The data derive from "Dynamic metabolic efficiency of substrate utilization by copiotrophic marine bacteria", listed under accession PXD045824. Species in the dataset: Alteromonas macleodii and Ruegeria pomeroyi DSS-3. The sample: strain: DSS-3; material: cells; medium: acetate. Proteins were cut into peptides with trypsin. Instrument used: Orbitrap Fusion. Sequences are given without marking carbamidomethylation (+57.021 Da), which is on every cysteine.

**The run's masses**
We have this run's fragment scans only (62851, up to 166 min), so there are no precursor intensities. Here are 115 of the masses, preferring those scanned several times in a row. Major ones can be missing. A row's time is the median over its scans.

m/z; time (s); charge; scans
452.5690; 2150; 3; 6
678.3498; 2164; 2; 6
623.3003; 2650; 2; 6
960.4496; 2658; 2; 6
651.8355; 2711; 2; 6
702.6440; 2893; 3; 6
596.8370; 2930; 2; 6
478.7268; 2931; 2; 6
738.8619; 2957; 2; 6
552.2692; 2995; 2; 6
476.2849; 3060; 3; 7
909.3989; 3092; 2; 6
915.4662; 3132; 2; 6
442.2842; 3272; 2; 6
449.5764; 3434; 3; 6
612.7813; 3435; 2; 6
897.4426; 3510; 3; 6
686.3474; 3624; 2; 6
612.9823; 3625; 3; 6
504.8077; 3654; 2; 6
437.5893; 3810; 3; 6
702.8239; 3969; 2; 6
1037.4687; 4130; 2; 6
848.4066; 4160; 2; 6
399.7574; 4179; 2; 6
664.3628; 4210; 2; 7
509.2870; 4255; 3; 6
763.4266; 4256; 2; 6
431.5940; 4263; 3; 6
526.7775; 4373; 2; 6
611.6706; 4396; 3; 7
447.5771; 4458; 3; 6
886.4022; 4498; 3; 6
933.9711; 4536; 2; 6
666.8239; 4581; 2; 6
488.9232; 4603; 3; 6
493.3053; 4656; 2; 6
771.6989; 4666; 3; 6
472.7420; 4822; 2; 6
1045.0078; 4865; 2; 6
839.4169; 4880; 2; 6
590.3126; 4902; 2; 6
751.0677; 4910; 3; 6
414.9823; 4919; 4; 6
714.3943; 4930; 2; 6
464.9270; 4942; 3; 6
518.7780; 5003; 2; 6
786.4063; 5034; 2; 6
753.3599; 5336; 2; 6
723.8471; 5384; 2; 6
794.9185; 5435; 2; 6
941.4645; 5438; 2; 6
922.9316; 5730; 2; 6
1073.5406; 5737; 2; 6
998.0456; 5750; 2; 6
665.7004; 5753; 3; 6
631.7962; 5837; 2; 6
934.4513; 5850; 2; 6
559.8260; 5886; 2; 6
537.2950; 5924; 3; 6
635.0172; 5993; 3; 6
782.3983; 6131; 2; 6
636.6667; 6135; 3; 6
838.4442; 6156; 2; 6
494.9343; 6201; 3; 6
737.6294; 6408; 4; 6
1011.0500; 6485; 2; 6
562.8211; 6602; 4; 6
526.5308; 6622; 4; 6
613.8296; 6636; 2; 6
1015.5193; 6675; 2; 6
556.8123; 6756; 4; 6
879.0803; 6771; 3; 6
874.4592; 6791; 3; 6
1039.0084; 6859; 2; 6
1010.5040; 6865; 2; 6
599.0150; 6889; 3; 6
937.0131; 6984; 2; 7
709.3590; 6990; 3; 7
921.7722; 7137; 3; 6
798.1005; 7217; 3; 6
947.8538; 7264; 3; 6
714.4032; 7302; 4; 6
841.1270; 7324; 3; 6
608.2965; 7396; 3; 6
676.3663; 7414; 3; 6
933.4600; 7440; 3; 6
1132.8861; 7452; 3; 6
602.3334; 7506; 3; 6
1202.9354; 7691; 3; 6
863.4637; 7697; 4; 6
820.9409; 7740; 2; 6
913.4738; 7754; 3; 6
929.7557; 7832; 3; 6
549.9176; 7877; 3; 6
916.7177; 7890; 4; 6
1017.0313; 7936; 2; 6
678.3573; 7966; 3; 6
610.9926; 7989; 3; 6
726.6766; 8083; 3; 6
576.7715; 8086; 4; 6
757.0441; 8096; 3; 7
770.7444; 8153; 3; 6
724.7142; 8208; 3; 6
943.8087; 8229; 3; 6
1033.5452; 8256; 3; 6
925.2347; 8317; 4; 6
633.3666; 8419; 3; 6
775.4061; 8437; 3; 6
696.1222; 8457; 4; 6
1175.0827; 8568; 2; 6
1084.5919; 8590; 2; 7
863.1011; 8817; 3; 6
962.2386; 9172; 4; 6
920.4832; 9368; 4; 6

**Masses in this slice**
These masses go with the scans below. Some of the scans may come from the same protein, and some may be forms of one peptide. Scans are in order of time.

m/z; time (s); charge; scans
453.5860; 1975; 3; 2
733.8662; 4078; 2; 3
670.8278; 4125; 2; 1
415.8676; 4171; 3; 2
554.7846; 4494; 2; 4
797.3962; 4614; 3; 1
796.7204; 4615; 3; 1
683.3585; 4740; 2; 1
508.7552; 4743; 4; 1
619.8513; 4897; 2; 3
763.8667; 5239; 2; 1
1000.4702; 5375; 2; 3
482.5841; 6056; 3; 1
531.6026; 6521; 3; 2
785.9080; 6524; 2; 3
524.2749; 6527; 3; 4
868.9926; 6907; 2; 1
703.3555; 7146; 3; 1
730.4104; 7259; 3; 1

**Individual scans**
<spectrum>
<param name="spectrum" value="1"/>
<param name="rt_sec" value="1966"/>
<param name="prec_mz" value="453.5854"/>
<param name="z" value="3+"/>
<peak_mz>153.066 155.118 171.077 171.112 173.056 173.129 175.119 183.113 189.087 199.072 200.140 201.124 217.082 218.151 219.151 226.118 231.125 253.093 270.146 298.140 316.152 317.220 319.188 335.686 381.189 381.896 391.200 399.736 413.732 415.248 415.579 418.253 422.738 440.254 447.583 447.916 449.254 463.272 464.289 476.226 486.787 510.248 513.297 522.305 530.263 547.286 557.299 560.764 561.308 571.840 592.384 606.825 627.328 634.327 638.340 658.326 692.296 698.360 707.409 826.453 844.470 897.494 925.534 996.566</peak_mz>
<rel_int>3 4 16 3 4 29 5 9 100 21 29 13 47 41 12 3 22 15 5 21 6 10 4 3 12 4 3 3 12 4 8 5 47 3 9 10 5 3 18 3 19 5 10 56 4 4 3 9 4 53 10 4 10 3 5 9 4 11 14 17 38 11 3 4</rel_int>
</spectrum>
Identified fragments: VA internal = 171.112, a2 = 189.087, b2-H2O = 199.072, y2-H2O = 200.140, y2-NH3 = 201.124, b2 = 217.082, y2 = 218.151, y2 M+1 = 219.151, HD internal = 253.093, b3-H2O = 298.140, b3 = 316.152, y3 = 317.220, KHD internal = 381.189, DKF internal = 391.200, y7-H2O++ = 413.732, y11+++ = 415.248, y7++ = 422.738, precursor-H2O+++ = 447.583, precursor-NH3+++ = 447.916, y4 = 464.289, y8++ = 486.787, y9-H2O++ = 513.297, y9++ = 522.305, y10++ = 571.840, y5 = 592.384, b11++ = 606.825, b6-H2O = 634.327, y6 = 707.409, y7-H2O = 826.453, y7 = 844.470
Candidate peptides:
1) DTVAKHDKFVAK - 99%

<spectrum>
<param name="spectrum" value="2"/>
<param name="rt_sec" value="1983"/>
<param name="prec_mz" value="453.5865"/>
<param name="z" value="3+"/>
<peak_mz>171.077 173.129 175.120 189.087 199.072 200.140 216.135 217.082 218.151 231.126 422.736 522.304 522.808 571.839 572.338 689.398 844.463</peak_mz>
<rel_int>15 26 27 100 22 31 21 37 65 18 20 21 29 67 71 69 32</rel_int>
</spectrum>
Same precursor as scan 1 and at about the same time. Shared peaks include that scan's b2, y2, y7, y7++, y9++ and y10++.
Identified fragments: a2 = 189.087, b2-H2O = 199.072, y2-H2O = 200.140, b2 = 217.082, y2 = 218.151, y7++ = 422.736, y9++ = 522.304, y10++ = 571.839, y10++ M+1 = 572.338, y6-H2O = 689.398, y7 = 844.463
Candidate peptides:
1) DTVAKHDKFVAK - 90%

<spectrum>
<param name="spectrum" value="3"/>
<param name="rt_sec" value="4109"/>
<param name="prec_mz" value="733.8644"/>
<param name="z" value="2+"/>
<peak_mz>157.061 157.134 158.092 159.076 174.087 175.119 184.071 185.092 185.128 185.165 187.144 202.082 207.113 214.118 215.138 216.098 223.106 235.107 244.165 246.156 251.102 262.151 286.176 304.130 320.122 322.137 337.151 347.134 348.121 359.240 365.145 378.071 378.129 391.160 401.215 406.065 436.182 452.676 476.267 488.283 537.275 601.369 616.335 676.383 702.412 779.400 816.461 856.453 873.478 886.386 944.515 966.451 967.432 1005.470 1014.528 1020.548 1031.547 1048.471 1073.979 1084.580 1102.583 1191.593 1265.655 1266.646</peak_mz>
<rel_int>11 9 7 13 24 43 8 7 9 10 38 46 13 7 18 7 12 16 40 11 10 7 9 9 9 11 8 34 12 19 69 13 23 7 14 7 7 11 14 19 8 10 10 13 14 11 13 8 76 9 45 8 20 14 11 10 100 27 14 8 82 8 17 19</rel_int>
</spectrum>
Identified fragments: LA-CO internal = 157.134, y1-NH3 = 158.092, AS internal = 159.076, a2 = 174.087, y1 = 175.119, b2-H2O = 184.071, LA internal = 185.128, TI-CO internal = 187.144, b2 = 202.082, YA-CO internal = 207.113, TI internal = 215.138, NT internal = 216.098, SY-CO internal = 223.106, YA internal = 235.107, y2 = 246.156, SY internal = 251.102, SYA-H2O internal = 304.130, SYA internal = 322.137, a3 = 337.151, b3-H2O = 347.134, b3-NH3 = 348.121, y3 = 359.240, b3 = 365.145, b4 = 436.182, y4 = 488.283, y5 = 601.369, y6 = 702.412, y7 = 816.461, y8-NH3 = 856.453, y8 = 873.478, y9 = 944.515, y10-NH3 = 1014.528, y10 = 1031.547, y11-H2O = 1084.580, y11 = 1102.583, y12 = 1265.655
Candidate peptides:
1) NSYASAGNTIELAR - 99%

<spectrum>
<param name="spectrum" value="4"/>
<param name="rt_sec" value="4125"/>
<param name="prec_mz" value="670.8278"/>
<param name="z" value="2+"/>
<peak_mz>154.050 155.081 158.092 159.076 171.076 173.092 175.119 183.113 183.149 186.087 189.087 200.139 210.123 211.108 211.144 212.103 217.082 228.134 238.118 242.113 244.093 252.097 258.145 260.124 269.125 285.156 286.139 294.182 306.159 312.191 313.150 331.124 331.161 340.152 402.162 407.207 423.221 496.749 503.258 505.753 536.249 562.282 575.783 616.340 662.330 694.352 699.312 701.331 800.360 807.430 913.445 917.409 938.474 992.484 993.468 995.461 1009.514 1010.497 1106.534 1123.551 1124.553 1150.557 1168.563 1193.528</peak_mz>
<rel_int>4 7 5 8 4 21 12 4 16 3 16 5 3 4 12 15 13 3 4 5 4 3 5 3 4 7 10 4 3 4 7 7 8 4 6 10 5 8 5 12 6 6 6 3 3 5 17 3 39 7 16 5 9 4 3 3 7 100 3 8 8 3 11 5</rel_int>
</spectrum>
Identified fragments: b2-H2O = 155.081, y1-NH3 = 158.092, TG internal = 159.076, b2 = 173.092, y1 = 175.119, PL-CO internal = 183.149, PL internal = 211.144, b3-H2O = 212.103, TGT-H2O internal = 242.113, TGT internal = 260.124, TPL-H2O internal = 294.182, y2 = 306.159, TPL internal = 312.191, b4-H2O = 313.150, b4 = 331.161, y3 = 407.207, y8-H2O++ = 496.749, y8++ = 505.753, y4 = 536.249, y10-H2O++ = 575.783, y5 = 699.312, y6 = 800.360, y7 = 913.445, y8-H2O = 992.484, y8-NH3 = 993.468, y8 = 1010.497, y10-H2O = 1150.557, y10 = 1168.563
Candidate peptides:
1) ATGTPLTYETMR - 99%
Apparently also in the isolation window: SENAMIRDFEK/2 at m/z 670.32, with b2 = 217.082, b3 = 331.124, b4 = 402.162, y3 = 423.221, y5 = 694.352, y6 = 807.430, b8 = 917.409, y7 = 938.474, y8 = 1009.514, y9 = 1123.551, b10 = 1193.528

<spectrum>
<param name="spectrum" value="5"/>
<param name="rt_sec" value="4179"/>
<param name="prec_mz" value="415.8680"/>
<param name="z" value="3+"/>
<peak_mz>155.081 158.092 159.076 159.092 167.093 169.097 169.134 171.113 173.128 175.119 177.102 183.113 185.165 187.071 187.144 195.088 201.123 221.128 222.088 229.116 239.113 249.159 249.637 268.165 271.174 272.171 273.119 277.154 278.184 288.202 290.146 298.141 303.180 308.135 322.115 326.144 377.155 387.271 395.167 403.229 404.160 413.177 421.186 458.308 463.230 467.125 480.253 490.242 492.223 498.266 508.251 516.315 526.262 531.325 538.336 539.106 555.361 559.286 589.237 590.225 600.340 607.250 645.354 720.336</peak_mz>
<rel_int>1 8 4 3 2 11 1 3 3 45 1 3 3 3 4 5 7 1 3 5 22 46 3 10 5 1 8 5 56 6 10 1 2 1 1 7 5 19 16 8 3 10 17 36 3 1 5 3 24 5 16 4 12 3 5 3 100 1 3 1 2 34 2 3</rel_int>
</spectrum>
Identified fragments: y1-NH3 = 158.092, y1 = 175.119, b2 = 239.113, y2-NH3 = 273.119, y2 = 290.146, b3-H2O = 308.135, b3 = 326.144, b4-H2O = 395.167, y3-NH3 = 404.160, b4 = 413.177, y3 = 421.186, y4 = 492.223, a5 = 498.266, b5-H2O = 508.251, b5 = 526.262, y5-H2O = 589.237, y5-NH3 = 590.225, y5 = 607.250, y6 = 720.336
Candidate peptides:
1) THSSILDAMDR - 99%

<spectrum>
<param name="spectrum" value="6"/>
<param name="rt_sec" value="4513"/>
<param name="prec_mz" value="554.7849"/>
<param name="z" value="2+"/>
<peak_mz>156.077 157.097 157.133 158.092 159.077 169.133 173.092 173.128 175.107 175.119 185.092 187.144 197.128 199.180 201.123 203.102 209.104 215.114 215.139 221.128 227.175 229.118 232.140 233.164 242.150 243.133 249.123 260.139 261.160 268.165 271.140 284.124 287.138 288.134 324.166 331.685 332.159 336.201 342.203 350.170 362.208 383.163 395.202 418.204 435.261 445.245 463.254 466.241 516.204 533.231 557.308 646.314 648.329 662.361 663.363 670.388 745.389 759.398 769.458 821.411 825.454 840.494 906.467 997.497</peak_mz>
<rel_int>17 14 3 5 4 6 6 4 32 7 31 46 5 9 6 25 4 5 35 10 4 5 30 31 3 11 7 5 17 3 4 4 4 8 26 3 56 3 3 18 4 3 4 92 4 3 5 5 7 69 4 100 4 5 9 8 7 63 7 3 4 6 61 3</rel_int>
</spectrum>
Identified fragments: y1-NH3 = 158.092, a2 = 175.107, y1 = 175.119, b2-H2O = 185.092, LI-CO internal = 199.180, ID-CO internal = 201.123, b2 = 203.102, y2-NH3 = 215.114, TF-CO internal = 221.128, LI internal = 227.175, ID internal = 229.118, y2 = 232.140, FL-CO internal = 233.164, TF internal = 249.123, FL internal = 261.160, b3-H2O = 332.159, LID internal = 342.203, b3 = 350.170, TFL internal = 362.208, y4 = 418.204, a4 = 435.261, b4-H2O = 445.245, b4 = 463.254, y5-NH3 = 516.204, y5 = 533.231, y6 = 646.314, y7 = 759.398, y8 = 906.467
Candidate peptides:
1) TTFLIDGEGR - 99%

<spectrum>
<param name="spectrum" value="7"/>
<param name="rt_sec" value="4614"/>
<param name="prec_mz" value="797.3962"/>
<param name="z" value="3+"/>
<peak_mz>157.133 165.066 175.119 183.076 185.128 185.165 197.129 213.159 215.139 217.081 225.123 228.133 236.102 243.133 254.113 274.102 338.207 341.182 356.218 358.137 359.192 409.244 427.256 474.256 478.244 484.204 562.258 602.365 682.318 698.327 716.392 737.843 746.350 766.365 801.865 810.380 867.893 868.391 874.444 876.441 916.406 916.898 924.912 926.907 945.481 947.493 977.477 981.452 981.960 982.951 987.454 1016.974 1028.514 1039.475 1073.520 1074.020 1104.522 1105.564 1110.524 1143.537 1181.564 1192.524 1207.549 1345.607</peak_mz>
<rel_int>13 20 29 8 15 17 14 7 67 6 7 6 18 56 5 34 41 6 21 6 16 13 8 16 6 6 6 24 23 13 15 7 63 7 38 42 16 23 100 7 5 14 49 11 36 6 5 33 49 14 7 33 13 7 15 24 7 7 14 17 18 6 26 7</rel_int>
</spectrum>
Identified fragments: LA-CO internal = 157.133, y1 = 175.119, LA internal = 185.128, a2 = 215.139, b2-H2O = 225.123, LN internal = 228.133, b2 = 243.133, ASD internal = 274.102, b3-H2O = 338.207, b3 = 356.218, NDQ internal = 358.137, b4-H2O = 409.244, b4 = 427.256, y5 = 602.365, y14-NH3++ = 737.843, y14++ = 746.350, y15-NH3++ = 801.865, y15++ = 810.380, y16++ = 867.893, y16++ M+1 = 868.391, y17-NH3++ = 916.406, y17++ = 924.912, y9-NH3 = 945.481, y18++ = 981.452, y18++ M+1 = 981.960, y19++ = 1016.974, y20++ = 1073.520, y20++ M+1 = 1074.020, y10-H2O = 1104.522, y11-NH3 = 1192.524
Candidate peptides:
1) ELLALNDQPGQSCSASDSIARR picked at isotope +2 - 90%

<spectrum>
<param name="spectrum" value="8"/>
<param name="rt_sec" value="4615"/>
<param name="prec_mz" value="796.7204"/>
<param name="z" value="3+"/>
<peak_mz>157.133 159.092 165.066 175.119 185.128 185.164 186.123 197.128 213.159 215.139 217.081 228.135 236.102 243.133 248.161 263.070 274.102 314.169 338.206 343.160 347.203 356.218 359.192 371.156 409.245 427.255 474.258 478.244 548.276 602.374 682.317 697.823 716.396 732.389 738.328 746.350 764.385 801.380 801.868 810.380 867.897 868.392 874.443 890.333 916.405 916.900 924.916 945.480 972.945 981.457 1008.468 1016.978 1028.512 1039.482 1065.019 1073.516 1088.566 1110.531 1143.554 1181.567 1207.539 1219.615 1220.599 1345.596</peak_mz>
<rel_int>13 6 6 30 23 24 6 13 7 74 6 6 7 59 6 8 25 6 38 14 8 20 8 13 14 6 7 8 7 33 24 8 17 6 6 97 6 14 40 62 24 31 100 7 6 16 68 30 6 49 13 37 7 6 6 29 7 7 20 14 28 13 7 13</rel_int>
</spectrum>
Identified fragments: LA-CO internal = 157.133, y1 = 175.119, LA internal = 185.128, a2 = 215.139, LN internal = 228.135, b2 = 243.133, ASD internal = 274.102, b3-H2O = 338.206, LND internal = 343.160, b3 = 356.218, b4-H2O = 409.245, b4 = 427.255, y5 = 602.374, y13++ = 697.823, y14++ = 746.350, y15-H2O++ = 801.380, y15-NH3++ = 801.868, y15++ = 810.380, y16++ = 867.897, y16++ M+1 = 868.392, y17-NH3++ = 916.405, y17++ = 924.916, y9-NH3 = 945.480, y18-NH3++ = 972.945, y18++ = 981.457, y19-NH3++ = 1008.468, y19++ = 1016.978, y20++ = 1073.516
Candidate peptides:
1) ELLALNDQPGQSCSASDSIARR - 90%

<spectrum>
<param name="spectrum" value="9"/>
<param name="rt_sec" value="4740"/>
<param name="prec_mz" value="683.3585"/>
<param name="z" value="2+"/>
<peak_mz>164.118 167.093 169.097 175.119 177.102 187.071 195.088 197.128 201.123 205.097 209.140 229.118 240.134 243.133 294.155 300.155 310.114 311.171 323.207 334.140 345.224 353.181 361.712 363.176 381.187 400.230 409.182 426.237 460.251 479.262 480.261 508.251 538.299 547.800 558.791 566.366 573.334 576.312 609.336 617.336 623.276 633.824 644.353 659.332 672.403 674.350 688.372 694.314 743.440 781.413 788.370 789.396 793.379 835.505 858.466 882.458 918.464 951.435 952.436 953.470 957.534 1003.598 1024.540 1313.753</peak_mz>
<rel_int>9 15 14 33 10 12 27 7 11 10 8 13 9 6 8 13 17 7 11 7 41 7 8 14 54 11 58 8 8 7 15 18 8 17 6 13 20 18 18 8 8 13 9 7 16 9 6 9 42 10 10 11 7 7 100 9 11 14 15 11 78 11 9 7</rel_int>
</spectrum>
Identified fragments: GH-CO internal = 167.093, y1 = 175.119, DA internal = 187.071, GH internal = 195.088, LD-CO internal = 201.123, LD internal = 229.118, GHV internal = 294.155, LDA internal = 300.155, DGH internal = 310.114, y3 = 345.224, a4 = 381.187, b4 = 409.182, y4 = 460.251, b5 = 508.251, y10++ = 547.800, y5 = 573.334, y11++ = 576.312, b6 = 623.276, y12++ = 633.824, y6 = 672.403, precursor-H2O++ = 674.350, b7 = 694.314, y7 = 743.440, b8 = 793.379, y8 = 858.466, y9 = 957.534
Candidate peptides:
1) VDGHVDAVLDAVR - 99%

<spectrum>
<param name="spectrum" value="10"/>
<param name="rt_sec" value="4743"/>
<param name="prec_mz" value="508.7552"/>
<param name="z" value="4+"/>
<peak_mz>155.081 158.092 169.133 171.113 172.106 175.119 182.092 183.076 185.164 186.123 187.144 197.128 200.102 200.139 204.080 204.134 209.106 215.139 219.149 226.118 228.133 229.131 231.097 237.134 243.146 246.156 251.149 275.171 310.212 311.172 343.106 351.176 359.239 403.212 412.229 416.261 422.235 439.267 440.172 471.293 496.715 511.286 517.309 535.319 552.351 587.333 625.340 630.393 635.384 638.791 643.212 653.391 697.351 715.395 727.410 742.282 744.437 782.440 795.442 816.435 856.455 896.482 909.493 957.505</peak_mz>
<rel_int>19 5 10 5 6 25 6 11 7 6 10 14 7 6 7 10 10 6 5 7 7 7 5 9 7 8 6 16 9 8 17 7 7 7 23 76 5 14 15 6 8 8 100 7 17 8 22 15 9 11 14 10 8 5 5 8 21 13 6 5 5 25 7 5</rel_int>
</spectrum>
Identified fragments: a2 = 172.106, b2-H2O = 182.092, b2-NH3 = 183.076, y2-H2O = 186.123, b2 = 200.102, y2 = 204.134, y3 = 275.171, b3-NH3 = 343.106, NVH internal = 351.176, y4 = 412.229, b8-H2O++ = 440.172, b9-H2O++ = 496.715, y6 = 625.340, b12-H2O++ = 638.791, b6-H2O = 643.212, b7-H2O = 742.282, y8 = 795.442, y9 = 909.493
Candidate peptides:
1) QACADDVHLLNGLNVHAGK - 90%
Apparently also in the isolation window: KNPVLTENLTGLAR/3 at m/z 509.30, with y1 = 175.119, b2 = 243.146, y2 = 246.156, y3 = 359.239, y4 = 416.261, b4 = 439.267, y5 = 517.309, b5 = 552.351, y6 = 630.393, y7 = 744.437, b7 = 782.440, b8 = 896.482

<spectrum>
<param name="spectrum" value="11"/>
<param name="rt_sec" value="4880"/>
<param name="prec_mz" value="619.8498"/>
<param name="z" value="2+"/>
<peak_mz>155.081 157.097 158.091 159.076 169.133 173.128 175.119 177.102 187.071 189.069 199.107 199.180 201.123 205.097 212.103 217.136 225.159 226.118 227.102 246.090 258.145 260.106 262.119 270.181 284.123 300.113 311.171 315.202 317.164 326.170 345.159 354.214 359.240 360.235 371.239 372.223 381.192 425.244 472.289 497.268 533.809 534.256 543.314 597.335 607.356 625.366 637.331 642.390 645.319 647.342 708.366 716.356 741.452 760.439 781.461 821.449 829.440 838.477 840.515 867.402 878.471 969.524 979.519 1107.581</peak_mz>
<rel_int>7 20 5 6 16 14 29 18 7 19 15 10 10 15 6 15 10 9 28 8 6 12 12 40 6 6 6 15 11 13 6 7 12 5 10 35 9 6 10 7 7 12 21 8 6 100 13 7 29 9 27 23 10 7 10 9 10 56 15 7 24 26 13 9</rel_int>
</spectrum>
Identified fragments: b2 = 157.097, y2-NH3 = 201.123, GPA internal = 226.118, MGG internal = 246.090, b3 = 270.181, GGVP internal = 311.171, y3 = 315.202, MGGV internal = 345.159, y4-H2O = 354.214, y4 = 372.223, y7 = 625.366, y9 = 781.461, y10-NH3 = 821.449, y10 = 838.477, y11 = 969.524
Candidate peptides:
1) GVLMGGVPGVGPAK - 99%
Apparently also in the isolation window: MGATGLAYDIAR/2 at m/z 619.81, with y1 = 175.119, b2 = 189.069, b3 = 260.106, y3 = 359.240, y5 = 637.331, y6 = 708.366, y8 = 878.471, y9 = 979.519, y11 = 1107.581

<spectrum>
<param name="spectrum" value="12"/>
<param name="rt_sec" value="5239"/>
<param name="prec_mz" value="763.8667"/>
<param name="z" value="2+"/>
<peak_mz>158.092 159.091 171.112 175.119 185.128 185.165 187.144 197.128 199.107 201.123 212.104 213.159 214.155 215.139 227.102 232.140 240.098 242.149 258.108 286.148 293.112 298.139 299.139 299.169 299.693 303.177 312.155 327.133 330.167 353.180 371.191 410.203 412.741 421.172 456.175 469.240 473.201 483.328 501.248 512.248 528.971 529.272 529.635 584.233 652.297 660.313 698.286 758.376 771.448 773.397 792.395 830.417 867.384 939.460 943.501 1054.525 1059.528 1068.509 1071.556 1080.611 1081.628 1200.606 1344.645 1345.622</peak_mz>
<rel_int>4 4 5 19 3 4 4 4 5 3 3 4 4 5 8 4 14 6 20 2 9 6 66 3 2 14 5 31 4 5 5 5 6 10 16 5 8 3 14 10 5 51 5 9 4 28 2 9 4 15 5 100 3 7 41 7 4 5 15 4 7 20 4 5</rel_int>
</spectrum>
Identified fragments: y1-NH3 = 158.092, IG internal = 171.112, y1 = 175.119, PE-CO internal = 199.107, QI-CO internal = 214.155, PE internal = 227.102, y2 = 232.140, EQ-H2O internal = 240.098, QI internal = 242.149, EQ internal = 258.108, y3-NH3 = 286.148, YE internal = 293.112, PEA internal = 298.139, a2 = 299.139, QIG internal = 299.169, y3 = 303.177, b2 = 327.133, EQI-H2O internal = 353.180, EQI internal = 371.191, YEQ internal = 421.172, b3 = 456.175, y5-NH3 = 512.248, y5 = 529.272, b4 = 584.233, y6 = 660.313, y7 = 773.397, y8 = 830.417, y9 = 943.501, y10-NH3 = 1054.525, y10 = 1071.556, y11 = 1200.606
Candidate peptides:
1) YYEQIGLMPEAGR - 99%

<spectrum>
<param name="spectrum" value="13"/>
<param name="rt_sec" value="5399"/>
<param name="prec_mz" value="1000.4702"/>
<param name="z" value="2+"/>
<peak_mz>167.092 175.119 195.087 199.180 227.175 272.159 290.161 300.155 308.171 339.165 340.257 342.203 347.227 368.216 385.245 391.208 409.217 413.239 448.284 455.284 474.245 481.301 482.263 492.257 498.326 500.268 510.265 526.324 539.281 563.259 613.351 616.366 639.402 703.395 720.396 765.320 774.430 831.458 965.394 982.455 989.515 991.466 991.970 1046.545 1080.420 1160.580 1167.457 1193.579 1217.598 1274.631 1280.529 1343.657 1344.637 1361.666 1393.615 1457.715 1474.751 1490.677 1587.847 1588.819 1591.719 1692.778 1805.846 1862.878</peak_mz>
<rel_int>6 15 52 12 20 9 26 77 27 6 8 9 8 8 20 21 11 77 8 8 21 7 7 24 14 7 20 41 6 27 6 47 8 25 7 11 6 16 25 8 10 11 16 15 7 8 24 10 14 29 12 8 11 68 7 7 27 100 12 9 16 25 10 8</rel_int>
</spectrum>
Identified fragments: a2 = 167.092, y1 = 175.119, b2 = 195.087, LL-CO internal = 199.180, LL internal = 227.175, GLT internal = 272.159, b3-H2O = 290.161, b3 = 308.171, b4-H2O = 391.208, b4 = 409.217, b5-H2O = 492.257, b5 = 510.265, y4 = 563.259, b7 = 720.396, y6 = 765.320, y8 = 965.394, precursor-H2O++ = 991.466, precursor-NH3++ = 991.970, y9 = 1080.420, y10 = 1167.457, b12-H2O = 1217.598, y11 = 1280.529, y12 = 1393.615, y13 = 1490.677, y14 = 1591.719, y15 = 1692.778, y16 = 1805.846, y17 = 1862.878
Candidate peptides:
1) HGLTTPLLSDAESDVCER - 99%
Apparently also in the isolation window: ADIILISGGNGGTGASPATSIK/2 at m/z 1000.53, with b3 = 300.155, y3 = 347.227, b4 = 413.239, b5 = 526.324, y6 = 616.366, b6 = 639.402, y7 = 703.395, y8 = 774.430, y9 = 831.458, y12 = 1046.545, y13 = 1160.580, y15 = 1274.631, y16 = 1361.666, y17 = 1474.751

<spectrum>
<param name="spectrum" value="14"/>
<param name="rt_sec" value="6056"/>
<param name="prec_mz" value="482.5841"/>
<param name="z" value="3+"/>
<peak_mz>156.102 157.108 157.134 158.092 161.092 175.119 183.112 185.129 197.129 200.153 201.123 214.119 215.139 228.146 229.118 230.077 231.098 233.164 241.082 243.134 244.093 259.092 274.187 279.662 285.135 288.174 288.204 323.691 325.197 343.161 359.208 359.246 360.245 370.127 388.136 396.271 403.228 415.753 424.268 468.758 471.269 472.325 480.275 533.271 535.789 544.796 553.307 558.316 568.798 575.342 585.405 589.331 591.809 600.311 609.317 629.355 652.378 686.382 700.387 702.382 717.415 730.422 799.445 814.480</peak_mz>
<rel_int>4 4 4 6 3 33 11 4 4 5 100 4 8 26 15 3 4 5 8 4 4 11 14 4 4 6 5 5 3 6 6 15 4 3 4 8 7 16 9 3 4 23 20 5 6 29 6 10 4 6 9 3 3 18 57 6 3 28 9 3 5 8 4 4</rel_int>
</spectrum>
Identified fragments: y1-H2O = 157.108, IA-CO internal = 157.134, y1-NH3 = 158.092, y1 = 175.119, IA internal = 185.129, a2 = 201.123, LE-CO internal = 215.139, b2 = 229.118, EE-CO internal = 231.098, EE-H2O internal = 241.082, LE internal = 243.134, EE internal = 259.092, y4-NH3++ = 279.662, y4++ = 288.174, y5++ = 323.691, y6++ = 359.208, EEE-H2O internal = 370.127, EEE internal = 388.136, y7++ = 415.753, y8-H2O++ = 471.269, y8++ = 480.275, y9-H2O++ = 535.789, y9++ = 544.796, y4-NH3 = 558.316, y4 = 575.342, y10-H2O++ = 600.311, y10++ = 609.317, y5-NH3 = 629.355, y6-NH3 = 700.387, y6 = 717.415
Candidate peptides:
1) DLEEEIAAPFRR - 99%
Apparently also in the isolation window: RAPVEVFHEALDNIKPSVEVR/5 at m/z 481.87, with b2 = 228.146, y2 = 274.187, b3 = 325.197, y3 = 403.228, b4 = 424.268, b5 = 553.307, y5 = 589.331, b6 = 652.378, y6 = 686.382, b7 = 799.445, y7 = 814.480

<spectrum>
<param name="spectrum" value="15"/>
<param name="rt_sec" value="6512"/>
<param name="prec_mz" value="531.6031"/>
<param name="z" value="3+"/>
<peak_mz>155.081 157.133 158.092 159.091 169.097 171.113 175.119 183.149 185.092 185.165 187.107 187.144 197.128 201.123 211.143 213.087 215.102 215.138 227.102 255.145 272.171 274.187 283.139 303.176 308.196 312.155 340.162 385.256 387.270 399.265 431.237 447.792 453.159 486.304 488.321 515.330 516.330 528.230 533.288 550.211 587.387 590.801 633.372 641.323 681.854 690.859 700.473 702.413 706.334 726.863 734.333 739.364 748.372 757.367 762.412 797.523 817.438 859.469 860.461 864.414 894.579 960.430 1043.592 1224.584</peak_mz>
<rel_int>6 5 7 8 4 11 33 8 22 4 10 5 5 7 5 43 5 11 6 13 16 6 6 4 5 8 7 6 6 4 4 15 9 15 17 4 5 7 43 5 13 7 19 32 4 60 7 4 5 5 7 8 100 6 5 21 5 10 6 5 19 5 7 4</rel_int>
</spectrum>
Identified fragments: y1-NH3 = 158.092, AP internal = 169.097, y1 = 175.119, LP-CO internal = 183.149, a2 = 185.092, DV-CO internal = 187.107, TL-CO internal = 187.144, TL-H2O internal = 197.128, VT internal = 201.123, LP internal = 211.143, b2 = 213.087, DV internal = 215.102, TL internal = 215.138, PE internal = 227.102, y2-NH3 = 255.145, y2 = 272.171, b3 = 312.155, y3 = 385.256, DVTD[+21.9819] internal = 453.159, y4 = 486.304, b5 = 550.211, y10++ = 590.801, y5 = 633.372, y11++ = 641.323, y12-H2O++ = 681.854, y12++ = 690.859, a7 = 706.334, b7 = 734.333, y13-H2O++ = 739.364, y13++ = 748.372, y6 = 762.412, y7 = 859.469, b9 = 960.430, y9 = 1043.592
Candidate peptides:
1) PDVTDIAPEFTLPR with a sodium ion in place of a proton (+21.982 Da); the site is not settled - 90%

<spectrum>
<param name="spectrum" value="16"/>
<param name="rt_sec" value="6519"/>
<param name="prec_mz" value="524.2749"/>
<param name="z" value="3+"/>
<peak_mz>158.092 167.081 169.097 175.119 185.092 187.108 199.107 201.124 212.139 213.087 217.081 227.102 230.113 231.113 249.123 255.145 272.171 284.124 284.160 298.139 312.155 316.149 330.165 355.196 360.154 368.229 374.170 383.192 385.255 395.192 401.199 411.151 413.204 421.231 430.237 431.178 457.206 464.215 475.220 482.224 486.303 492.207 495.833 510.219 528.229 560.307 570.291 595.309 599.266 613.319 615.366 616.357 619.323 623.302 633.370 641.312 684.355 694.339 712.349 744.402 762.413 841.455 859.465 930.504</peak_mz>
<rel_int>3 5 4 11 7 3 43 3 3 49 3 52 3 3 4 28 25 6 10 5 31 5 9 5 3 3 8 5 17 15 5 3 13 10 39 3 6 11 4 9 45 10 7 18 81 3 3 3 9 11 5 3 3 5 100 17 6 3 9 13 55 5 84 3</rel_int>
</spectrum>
Compared with scan 15, the neutral mass is about 21.98 Da lighter. Recurring here: scan 15's b3, y1, y2, y3, y4, y5, y6 and y7. Shifted by that mass: that scan's b5 to 528.229, b7 to 712.349.
Identified fragments: y1-NH3 = 158.092, AP internal = 169.097, y1 = 175.119, a2 = 185.092, PE-CO internal = 199.107, VT internal = 201.124, b2 = 213.087, TD internal = 217.081, PE internal = 227.102, FT-H2O internal = 231.113, FT internal = 249.123, y2-NH3 = 255.145, y2 = 272.171, a3 = 284.160, APE internal = 298.139, b3 = 312.155, DVT internal = 316.149, TDI internal = 330.165, y3-NH3 = 368.229, PEF internal = 374.170, y3 = 385.255, b4-H2O = 395.192, TDIA internal = 401.199, b4 = 413.204, y7-H2O++ = 421.231, y7++ = 430.237, DVTD internal = 431.178, PEFT internal = 475.220, y4 = 486.303, b5-H2O = 510.219, b5 = 528.229, a6 = 613.319, y5-H2O = 615.366, b6-H2O = 623.302, y5 = 633.370, b6 = 641.312, a7 = 684.355, b7-H2O = 694.339, b7 = 712.349, y6-H2O = 744.402, y6 = 762.413, y7-H2O = 841.455, y7 = 859.465, y8 = 930.504
Candidate peptides:
1) PDVTDIAPEFTLPR - 99%

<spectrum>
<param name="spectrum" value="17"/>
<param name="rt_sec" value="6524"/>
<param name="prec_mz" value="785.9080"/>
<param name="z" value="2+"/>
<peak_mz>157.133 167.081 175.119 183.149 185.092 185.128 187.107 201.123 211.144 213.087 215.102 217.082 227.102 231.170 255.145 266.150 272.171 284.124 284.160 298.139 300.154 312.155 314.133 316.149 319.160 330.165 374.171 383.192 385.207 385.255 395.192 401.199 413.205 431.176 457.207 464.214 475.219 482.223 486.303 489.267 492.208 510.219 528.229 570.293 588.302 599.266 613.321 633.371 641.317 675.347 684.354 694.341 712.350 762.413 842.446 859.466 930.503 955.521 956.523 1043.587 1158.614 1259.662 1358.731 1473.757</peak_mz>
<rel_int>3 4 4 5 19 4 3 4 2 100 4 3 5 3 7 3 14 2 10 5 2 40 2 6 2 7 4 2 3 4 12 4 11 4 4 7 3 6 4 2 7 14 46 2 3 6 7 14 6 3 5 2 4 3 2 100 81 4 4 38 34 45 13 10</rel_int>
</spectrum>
Same neutral mass as scan 16, in a different charge state and at about the same time. Recurring here: that scan's y1, y2, y3, y4, y5, y6, y7 and y8.
Identified fragments: IA-CO internal = 157.133, y1 = 175.119, LP-CO internal = 183.149, a2 = 185.092, IA internal = 185.128, DV-CO internal = 187.107, VT internal = 201.123, LP internal = 211.144, b2 = 213.087, DV internal = 215.102, TD internal = 217.082, PE internal = 227.102, y2-NH3 = 255.145, y2 = 272.171, a3 = 284.160, APE internal = 298.139, DIA internal = 300.154, b3 = 312.155, DVT internal = 316.149, TDI internal = 330.165, PEF internal = 374.171, a4 = 385.207, y3 = 385.255, b4-H2O = 395.192, b4 = 413.205, DVTD internal = 431.176, PEFT internal = 475.219, y4 = 486.303, b5-H2O = 510.219, b5 = 528.229, PEFTL internal = 588.302, a6 = 613.321, y5 = 633.371, b6 = 641.317, a7 = 684.354, b7-H2O = 694.341, b7 = 712.350, y6 = 762.413, y7-NH3 = 842.446, y7 = 859.466, y8 = 930.503, y9 = 1043.587, y10 = 1158.614, y11 = 1259.662, y12 = 1358.731, y13 = 1473.757
Candidate peptides:
1) PDVTDIAPEFTLPR - 99%

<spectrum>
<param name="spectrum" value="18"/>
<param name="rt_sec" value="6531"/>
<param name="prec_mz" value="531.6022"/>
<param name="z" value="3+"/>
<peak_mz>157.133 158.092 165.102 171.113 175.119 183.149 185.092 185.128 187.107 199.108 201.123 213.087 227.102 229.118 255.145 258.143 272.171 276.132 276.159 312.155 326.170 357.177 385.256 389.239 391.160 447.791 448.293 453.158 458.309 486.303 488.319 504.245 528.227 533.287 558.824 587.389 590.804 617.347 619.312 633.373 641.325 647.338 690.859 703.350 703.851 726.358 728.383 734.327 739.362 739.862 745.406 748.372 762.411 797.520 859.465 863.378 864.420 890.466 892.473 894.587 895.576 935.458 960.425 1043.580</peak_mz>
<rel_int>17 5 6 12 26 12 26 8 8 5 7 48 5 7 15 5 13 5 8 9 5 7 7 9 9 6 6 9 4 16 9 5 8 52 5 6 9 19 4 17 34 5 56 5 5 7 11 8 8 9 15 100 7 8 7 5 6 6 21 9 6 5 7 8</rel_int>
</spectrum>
The same precursor as scan 15 and at about the same time. Shared peaks include that scan's y5, y6, y7, y9, y10++, y11++, y12++ and y13++.
Identified fragments: IA-CO internal = 157.133, y1-NH3 = 158.092, y1 = 175.119, a2 = 185.092, IA internal = 185.128, PE-CO internal = 199.108, VT internal = 201.123, b2 = 213.087, PE internal = 227.102, y2-NH3 = 255.145, y2 = 272.171, b3 = 312.155, y3 = 385.256, DVTD[+21.9819] internal = 453.158, y4 = 486.303, y10++ = 590.804, y5 = 633.373, y11++ = 641.325, y12++ = 690.859, b7 = 734.327, y13-H2O++ = 739.362, y13-NH3++ = 739.862, y13++ = 748.372, y6 = 762.411, y7 = 859.465, b9 = 960.425, y9 = 1043.580
Candidate peptides:
1) PDVTDIAPEFTLPR plus a sodium ion in place of a proton (+21.982 Da), site not determined - 90%

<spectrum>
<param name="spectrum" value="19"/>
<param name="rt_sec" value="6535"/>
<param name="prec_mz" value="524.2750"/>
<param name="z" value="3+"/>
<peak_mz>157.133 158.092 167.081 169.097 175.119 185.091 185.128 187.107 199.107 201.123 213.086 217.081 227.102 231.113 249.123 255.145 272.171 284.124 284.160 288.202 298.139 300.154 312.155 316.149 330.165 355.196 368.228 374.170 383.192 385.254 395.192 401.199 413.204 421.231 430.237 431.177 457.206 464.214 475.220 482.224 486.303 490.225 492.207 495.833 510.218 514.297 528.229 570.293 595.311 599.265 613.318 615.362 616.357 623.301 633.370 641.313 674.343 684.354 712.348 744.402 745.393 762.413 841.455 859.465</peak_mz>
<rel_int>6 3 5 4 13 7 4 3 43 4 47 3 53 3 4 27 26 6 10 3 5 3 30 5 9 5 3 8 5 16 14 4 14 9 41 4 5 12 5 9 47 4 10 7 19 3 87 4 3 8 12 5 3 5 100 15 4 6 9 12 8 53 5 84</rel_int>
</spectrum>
The same precursor as scan 16 and at about the same time. The peaks in common include that scan's y1, y2, y3, y4, y5, y6, y7 and y7++.
Identified fragments: IA-CO internal = 157.133, y1-NH3 = 158.092, AP internal = 169.097, y1 = 175.119, a2 = 185.091, IA internal = 185.128, PE-CO internal = 199.107, VT internal = 201.123, b2 = 213.086, TD internal = 217.081, PE internal = 227.102, FT-H2O internal = 231.113, FT internal = 249.123, y2-NH3 = 255.145, y2 = 272.171, a3 = 284.160, APE internal = 298.139, DIA internal = 300.154, b3 = 312.155, DVT internal = 316.149, TDI internal = 330.165, y3-NH3 = 368.228, PEF internal = 374.170, y3 = 385.254, b4-H2O = 395.192, TDIA internal = 401.199, b4 = 413.204, y7-H2O++ = 421.231, y7++ = 430.237, DVTD internal = 431.177, PEFT internal = 475.220, y4 = 486.303, b5-H2O = 510.218, b5 = 528.229, a6 = 613.318, y5-H2O = 615.362, b6-H2O = 623.301, y5 = 633.370, b6 = 641.313, a7 = 684.354, b7 = 712.348, y6-H2O = 744.402, y6-NH3 = 745.393, y6 = 762.413, y7-H2O = 841.455, y7 = 859.465
Candidate peptides:
1) PDVTDIAPEFTLPR - 99%

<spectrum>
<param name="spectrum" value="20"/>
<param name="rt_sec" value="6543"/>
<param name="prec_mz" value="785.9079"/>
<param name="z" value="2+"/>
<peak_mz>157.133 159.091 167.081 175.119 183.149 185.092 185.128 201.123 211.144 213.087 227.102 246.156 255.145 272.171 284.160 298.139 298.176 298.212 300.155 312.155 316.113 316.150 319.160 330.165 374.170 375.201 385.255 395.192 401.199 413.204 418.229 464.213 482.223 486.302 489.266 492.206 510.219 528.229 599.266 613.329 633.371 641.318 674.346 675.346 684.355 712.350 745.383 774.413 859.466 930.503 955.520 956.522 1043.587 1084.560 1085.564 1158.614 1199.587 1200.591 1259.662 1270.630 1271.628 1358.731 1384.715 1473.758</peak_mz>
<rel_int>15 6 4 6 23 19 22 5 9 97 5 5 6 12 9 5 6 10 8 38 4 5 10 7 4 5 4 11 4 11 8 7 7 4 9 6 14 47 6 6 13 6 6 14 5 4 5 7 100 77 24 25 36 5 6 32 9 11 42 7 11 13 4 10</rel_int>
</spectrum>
Same precursor as scan 17 and at about the same time. Shared peaks include that scan's y5, y7, y8, y9, y10, y11, y12 and y13.
Identified fragments: IA-CO internal = 157.133, y1 = 175.119, LP-CO internal = 183.149, a2 = 185.092, IA internal = 185.128, VT internal = 201.123, LP internal = 211.144, b2 = 213.087, PE internal = 227.102, y2-NH3 = 255.145, y2 = 272.171, a3 = 284.160, APE internal = 298.139, DIA internal = 300.155, b3 = 312.155, DVT internal = 316.150, TDI internal = 330.165, PEF internal = 374.170, y3 = 385.255, b4-H2O = 395.192, b4 = 413.204, y4 = 486.302, b5-H2O = 510.219, b5 = 528.229, y5 = 633.371, b6 = 641.318, a7 = 684.355, b7 = 712.350, y6-NH3 = 745.383, y7 = 859.466, y8 = 930.503, y9 = 1043.587, y10 = 1158.614, y11 = 1259.662, y12 = 1358.731, y13 = 1473.758
Candidate peptides:
1) PDVTDIAPEFTLPR - 99%
Apparently also in the isolation window: GVPISPFDGHGQPYHIAGSDASGIVWAVGDK/4 at m/z 784.39, with y3 = 319.160, y4 = 418.229, y5 = 489.266, y6 = 675.346, y7 = 774.413

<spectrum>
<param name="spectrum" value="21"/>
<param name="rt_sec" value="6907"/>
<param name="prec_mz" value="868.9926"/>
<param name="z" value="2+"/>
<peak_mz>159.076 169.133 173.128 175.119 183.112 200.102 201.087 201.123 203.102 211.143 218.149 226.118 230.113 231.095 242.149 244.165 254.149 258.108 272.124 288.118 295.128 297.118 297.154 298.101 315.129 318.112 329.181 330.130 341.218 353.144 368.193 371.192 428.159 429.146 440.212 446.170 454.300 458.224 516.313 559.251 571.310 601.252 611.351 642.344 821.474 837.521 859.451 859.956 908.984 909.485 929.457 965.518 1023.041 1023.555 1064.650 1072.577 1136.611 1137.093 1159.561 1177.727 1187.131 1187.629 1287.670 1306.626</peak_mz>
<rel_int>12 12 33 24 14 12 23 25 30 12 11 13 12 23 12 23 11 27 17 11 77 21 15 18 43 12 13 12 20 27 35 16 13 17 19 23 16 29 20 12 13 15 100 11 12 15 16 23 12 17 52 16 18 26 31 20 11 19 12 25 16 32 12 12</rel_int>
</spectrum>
Identified fragments: b2 = 200.102, PGA internal = 226.118, IGA internal = 242.149, y2 = 244.165, b3-H2O = 297.118, PGAA internal = 297.154, b3-NH3 = 298.101, b3 = 315.129, ADM internal = 318.112, IGAV internal = 341.218, PGAAA internal = 368.193, b4-H2O = 428.159, b4-NH3 = 429.146, b4 = 446.170, b5 = 559.251, y7 = 611.351, y9 = 837.521, y12 = 1064.650, y13 = 1177.727
Candidate peptides:
1) QADMIIGAVLIPGAAAPK picked at isotope +1 - 90%

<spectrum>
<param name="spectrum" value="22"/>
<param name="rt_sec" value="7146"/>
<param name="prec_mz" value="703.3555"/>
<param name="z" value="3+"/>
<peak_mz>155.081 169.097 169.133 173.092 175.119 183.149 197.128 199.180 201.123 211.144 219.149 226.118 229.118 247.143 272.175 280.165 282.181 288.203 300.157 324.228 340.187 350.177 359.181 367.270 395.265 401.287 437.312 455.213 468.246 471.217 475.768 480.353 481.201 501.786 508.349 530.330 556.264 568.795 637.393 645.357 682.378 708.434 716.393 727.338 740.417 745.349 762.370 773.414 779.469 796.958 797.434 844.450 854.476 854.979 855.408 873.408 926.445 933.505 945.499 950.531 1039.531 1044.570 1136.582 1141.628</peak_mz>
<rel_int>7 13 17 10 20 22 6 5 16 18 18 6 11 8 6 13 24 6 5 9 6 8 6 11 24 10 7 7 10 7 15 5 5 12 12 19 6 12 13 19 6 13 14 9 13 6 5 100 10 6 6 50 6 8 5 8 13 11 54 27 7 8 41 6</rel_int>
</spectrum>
Identified fragments: none
Candidate peptides: not identified

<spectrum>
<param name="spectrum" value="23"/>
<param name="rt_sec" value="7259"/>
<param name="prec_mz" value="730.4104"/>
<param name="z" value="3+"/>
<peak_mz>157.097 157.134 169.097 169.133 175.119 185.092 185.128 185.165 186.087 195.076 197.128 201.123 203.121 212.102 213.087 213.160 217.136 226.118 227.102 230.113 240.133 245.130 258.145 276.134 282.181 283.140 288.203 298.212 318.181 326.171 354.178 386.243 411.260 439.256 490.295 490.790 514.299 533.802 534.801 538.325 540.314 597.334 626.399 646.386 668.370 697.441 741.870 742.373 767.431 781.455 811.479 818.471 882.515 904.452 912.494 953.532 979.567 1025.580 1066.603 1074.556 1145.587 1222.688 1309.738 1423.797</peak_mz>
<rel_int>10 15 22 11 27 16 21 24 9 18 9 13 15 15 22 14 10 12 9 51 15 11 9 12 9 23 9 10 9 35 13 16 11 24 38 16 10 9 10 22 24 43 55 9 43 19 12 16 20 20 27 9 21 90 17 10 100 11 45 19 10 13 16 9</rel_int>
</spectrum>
Identified fragments: GV internal = 157.097, PA internal = 169.097, y1 = 175.119, SP internal = 185.092, LV-CO internal = 185.165, AN internal = 186.087, LS internal = 201.123, b2-H2O = 212.102, b2-NH3 = 213.087, LV internal = 213.160, QP internal = 226.118, b2 = 230.113, LSG-H2O internal = 240.133, LSG internal = 258.145, PAN internal = 283.140, y2 = 288.203, PDL internal = 326.171, PANA internal = 354.178, PDLL internal = 439.256, y9++ = 490.295, y10++ = 533.802, PDLLV internal = 538.325, y5 = 626.399, b6 = 668.370, y6 = 697.441, b7 = 767.431, y7 = 811.479, y8 = 882.515, y9 = 979.567, y10 = 1066.603, y12 = 1222.688, y13 = 1309.738
Candidate peptides:
1) TQPDLLVLSGVSPANAPQLIR - 99%

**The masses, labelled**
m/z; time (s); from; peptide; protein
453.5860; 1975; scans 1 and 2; DTVAKHDKFVAK; thioredoxin-dependent peroxiredoxin (Q5LRA1)
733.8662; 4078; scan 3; NSYASAGNTIELAR; ald
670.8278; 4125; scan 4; ATGTPLTYETMR; Transcriptional regulator, putative (Q5LMB8)
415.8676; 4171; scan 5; THSSILDAMDR; aspC-3
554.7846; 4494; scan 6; TTFLIDGEGR; thioredoxin-dependent peroxiredoxin (Q5LRA1)
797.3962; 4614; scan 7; ELLALNDQPGQSCSASDSIARR picked at isotope +2; Transcriptional regulator, MerR family (Q5LKJ2)
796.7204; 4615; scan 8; ELLALNDQPGQSCSASDSIARR; Transcriptional regulator, MerR family (Q5LKJ2)
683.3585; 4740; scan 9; VDGHVDAVLDAVR; thioredoxin-dependent peroxiredoxin (Q5LRA1)
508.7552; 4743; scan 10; QACADDVHLLNGLNVHAGK; ald
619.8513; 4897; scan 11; GVLMGGVPGVGPAK; ald
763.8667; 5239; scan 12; YYEQIGLMPEAGR; Transcriptional regulator, MerR family (Q5LKJ2)
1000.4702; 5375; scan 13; HGLTTPLLSDAESDVCER; thioredoxin-dependent peroxiredoxin (Q5LRA1)
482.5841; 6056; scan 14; DLEEEIAAPFRR; aspC-3
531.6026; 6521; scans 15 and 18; PDVTDIAPEFTLPR plus a sodium ion in place of a proton (+21.982 Da), site not determined; thioredoxin-dependent peroxiredoxin (Q5LRA1)
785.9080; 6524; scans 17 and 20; PDVTDIAPEFTLPR; thioredoxin-dependent peroxiredoxin (Q5LRA1)
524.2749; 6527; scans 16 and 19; PDVTDIAPEFTLPR; thioredoxin-dependent peroxiredoxin (Q5LRA1)
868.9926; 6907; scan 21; QADMIIGAVLIPGAAAPK picked at isotope +1; ald
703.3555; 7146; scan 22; not assigned; -
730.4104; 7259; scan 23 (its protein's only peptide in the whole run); TQPDLLVLSGVSPANAPQLIR; Branched-chain amino acid ABC transporter, periplasmic branched-chain amino acid-binding protein (Q5LKS9) (rests on one peptide)

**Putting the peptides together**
- Scans 1, 2, 6, 9, 13, 15, 16, 17, 18, 19 and 20: 5 peptides of thioredoxin-dependent peroxiredoxin (SPO2228, Q5LRA1). These scans cover residues 2-15, 71-100, 120-129 and 139-151 of its 153 residues.
- Scans 3, 10, 11 and 21: 4 peptides of Alanine dehydrogenase (ald, Q5LX18). These scans cover residues 157-170, 217-248 and 331-349 of its 371 residues.
- Scans 5 and 14: 2 peptides of aspartate transaminase (aspC-3, Q5LRJ5). These scans cover residues 46-56 and 286-297 of its 395 residues.
- Scans 7, 8 and 12: 2 peptides of Transcriptional regulator, MerR family (SPOA0389, Q5LKJ2). These scans cover residues 20-32 and 66-87 of its 145 residues.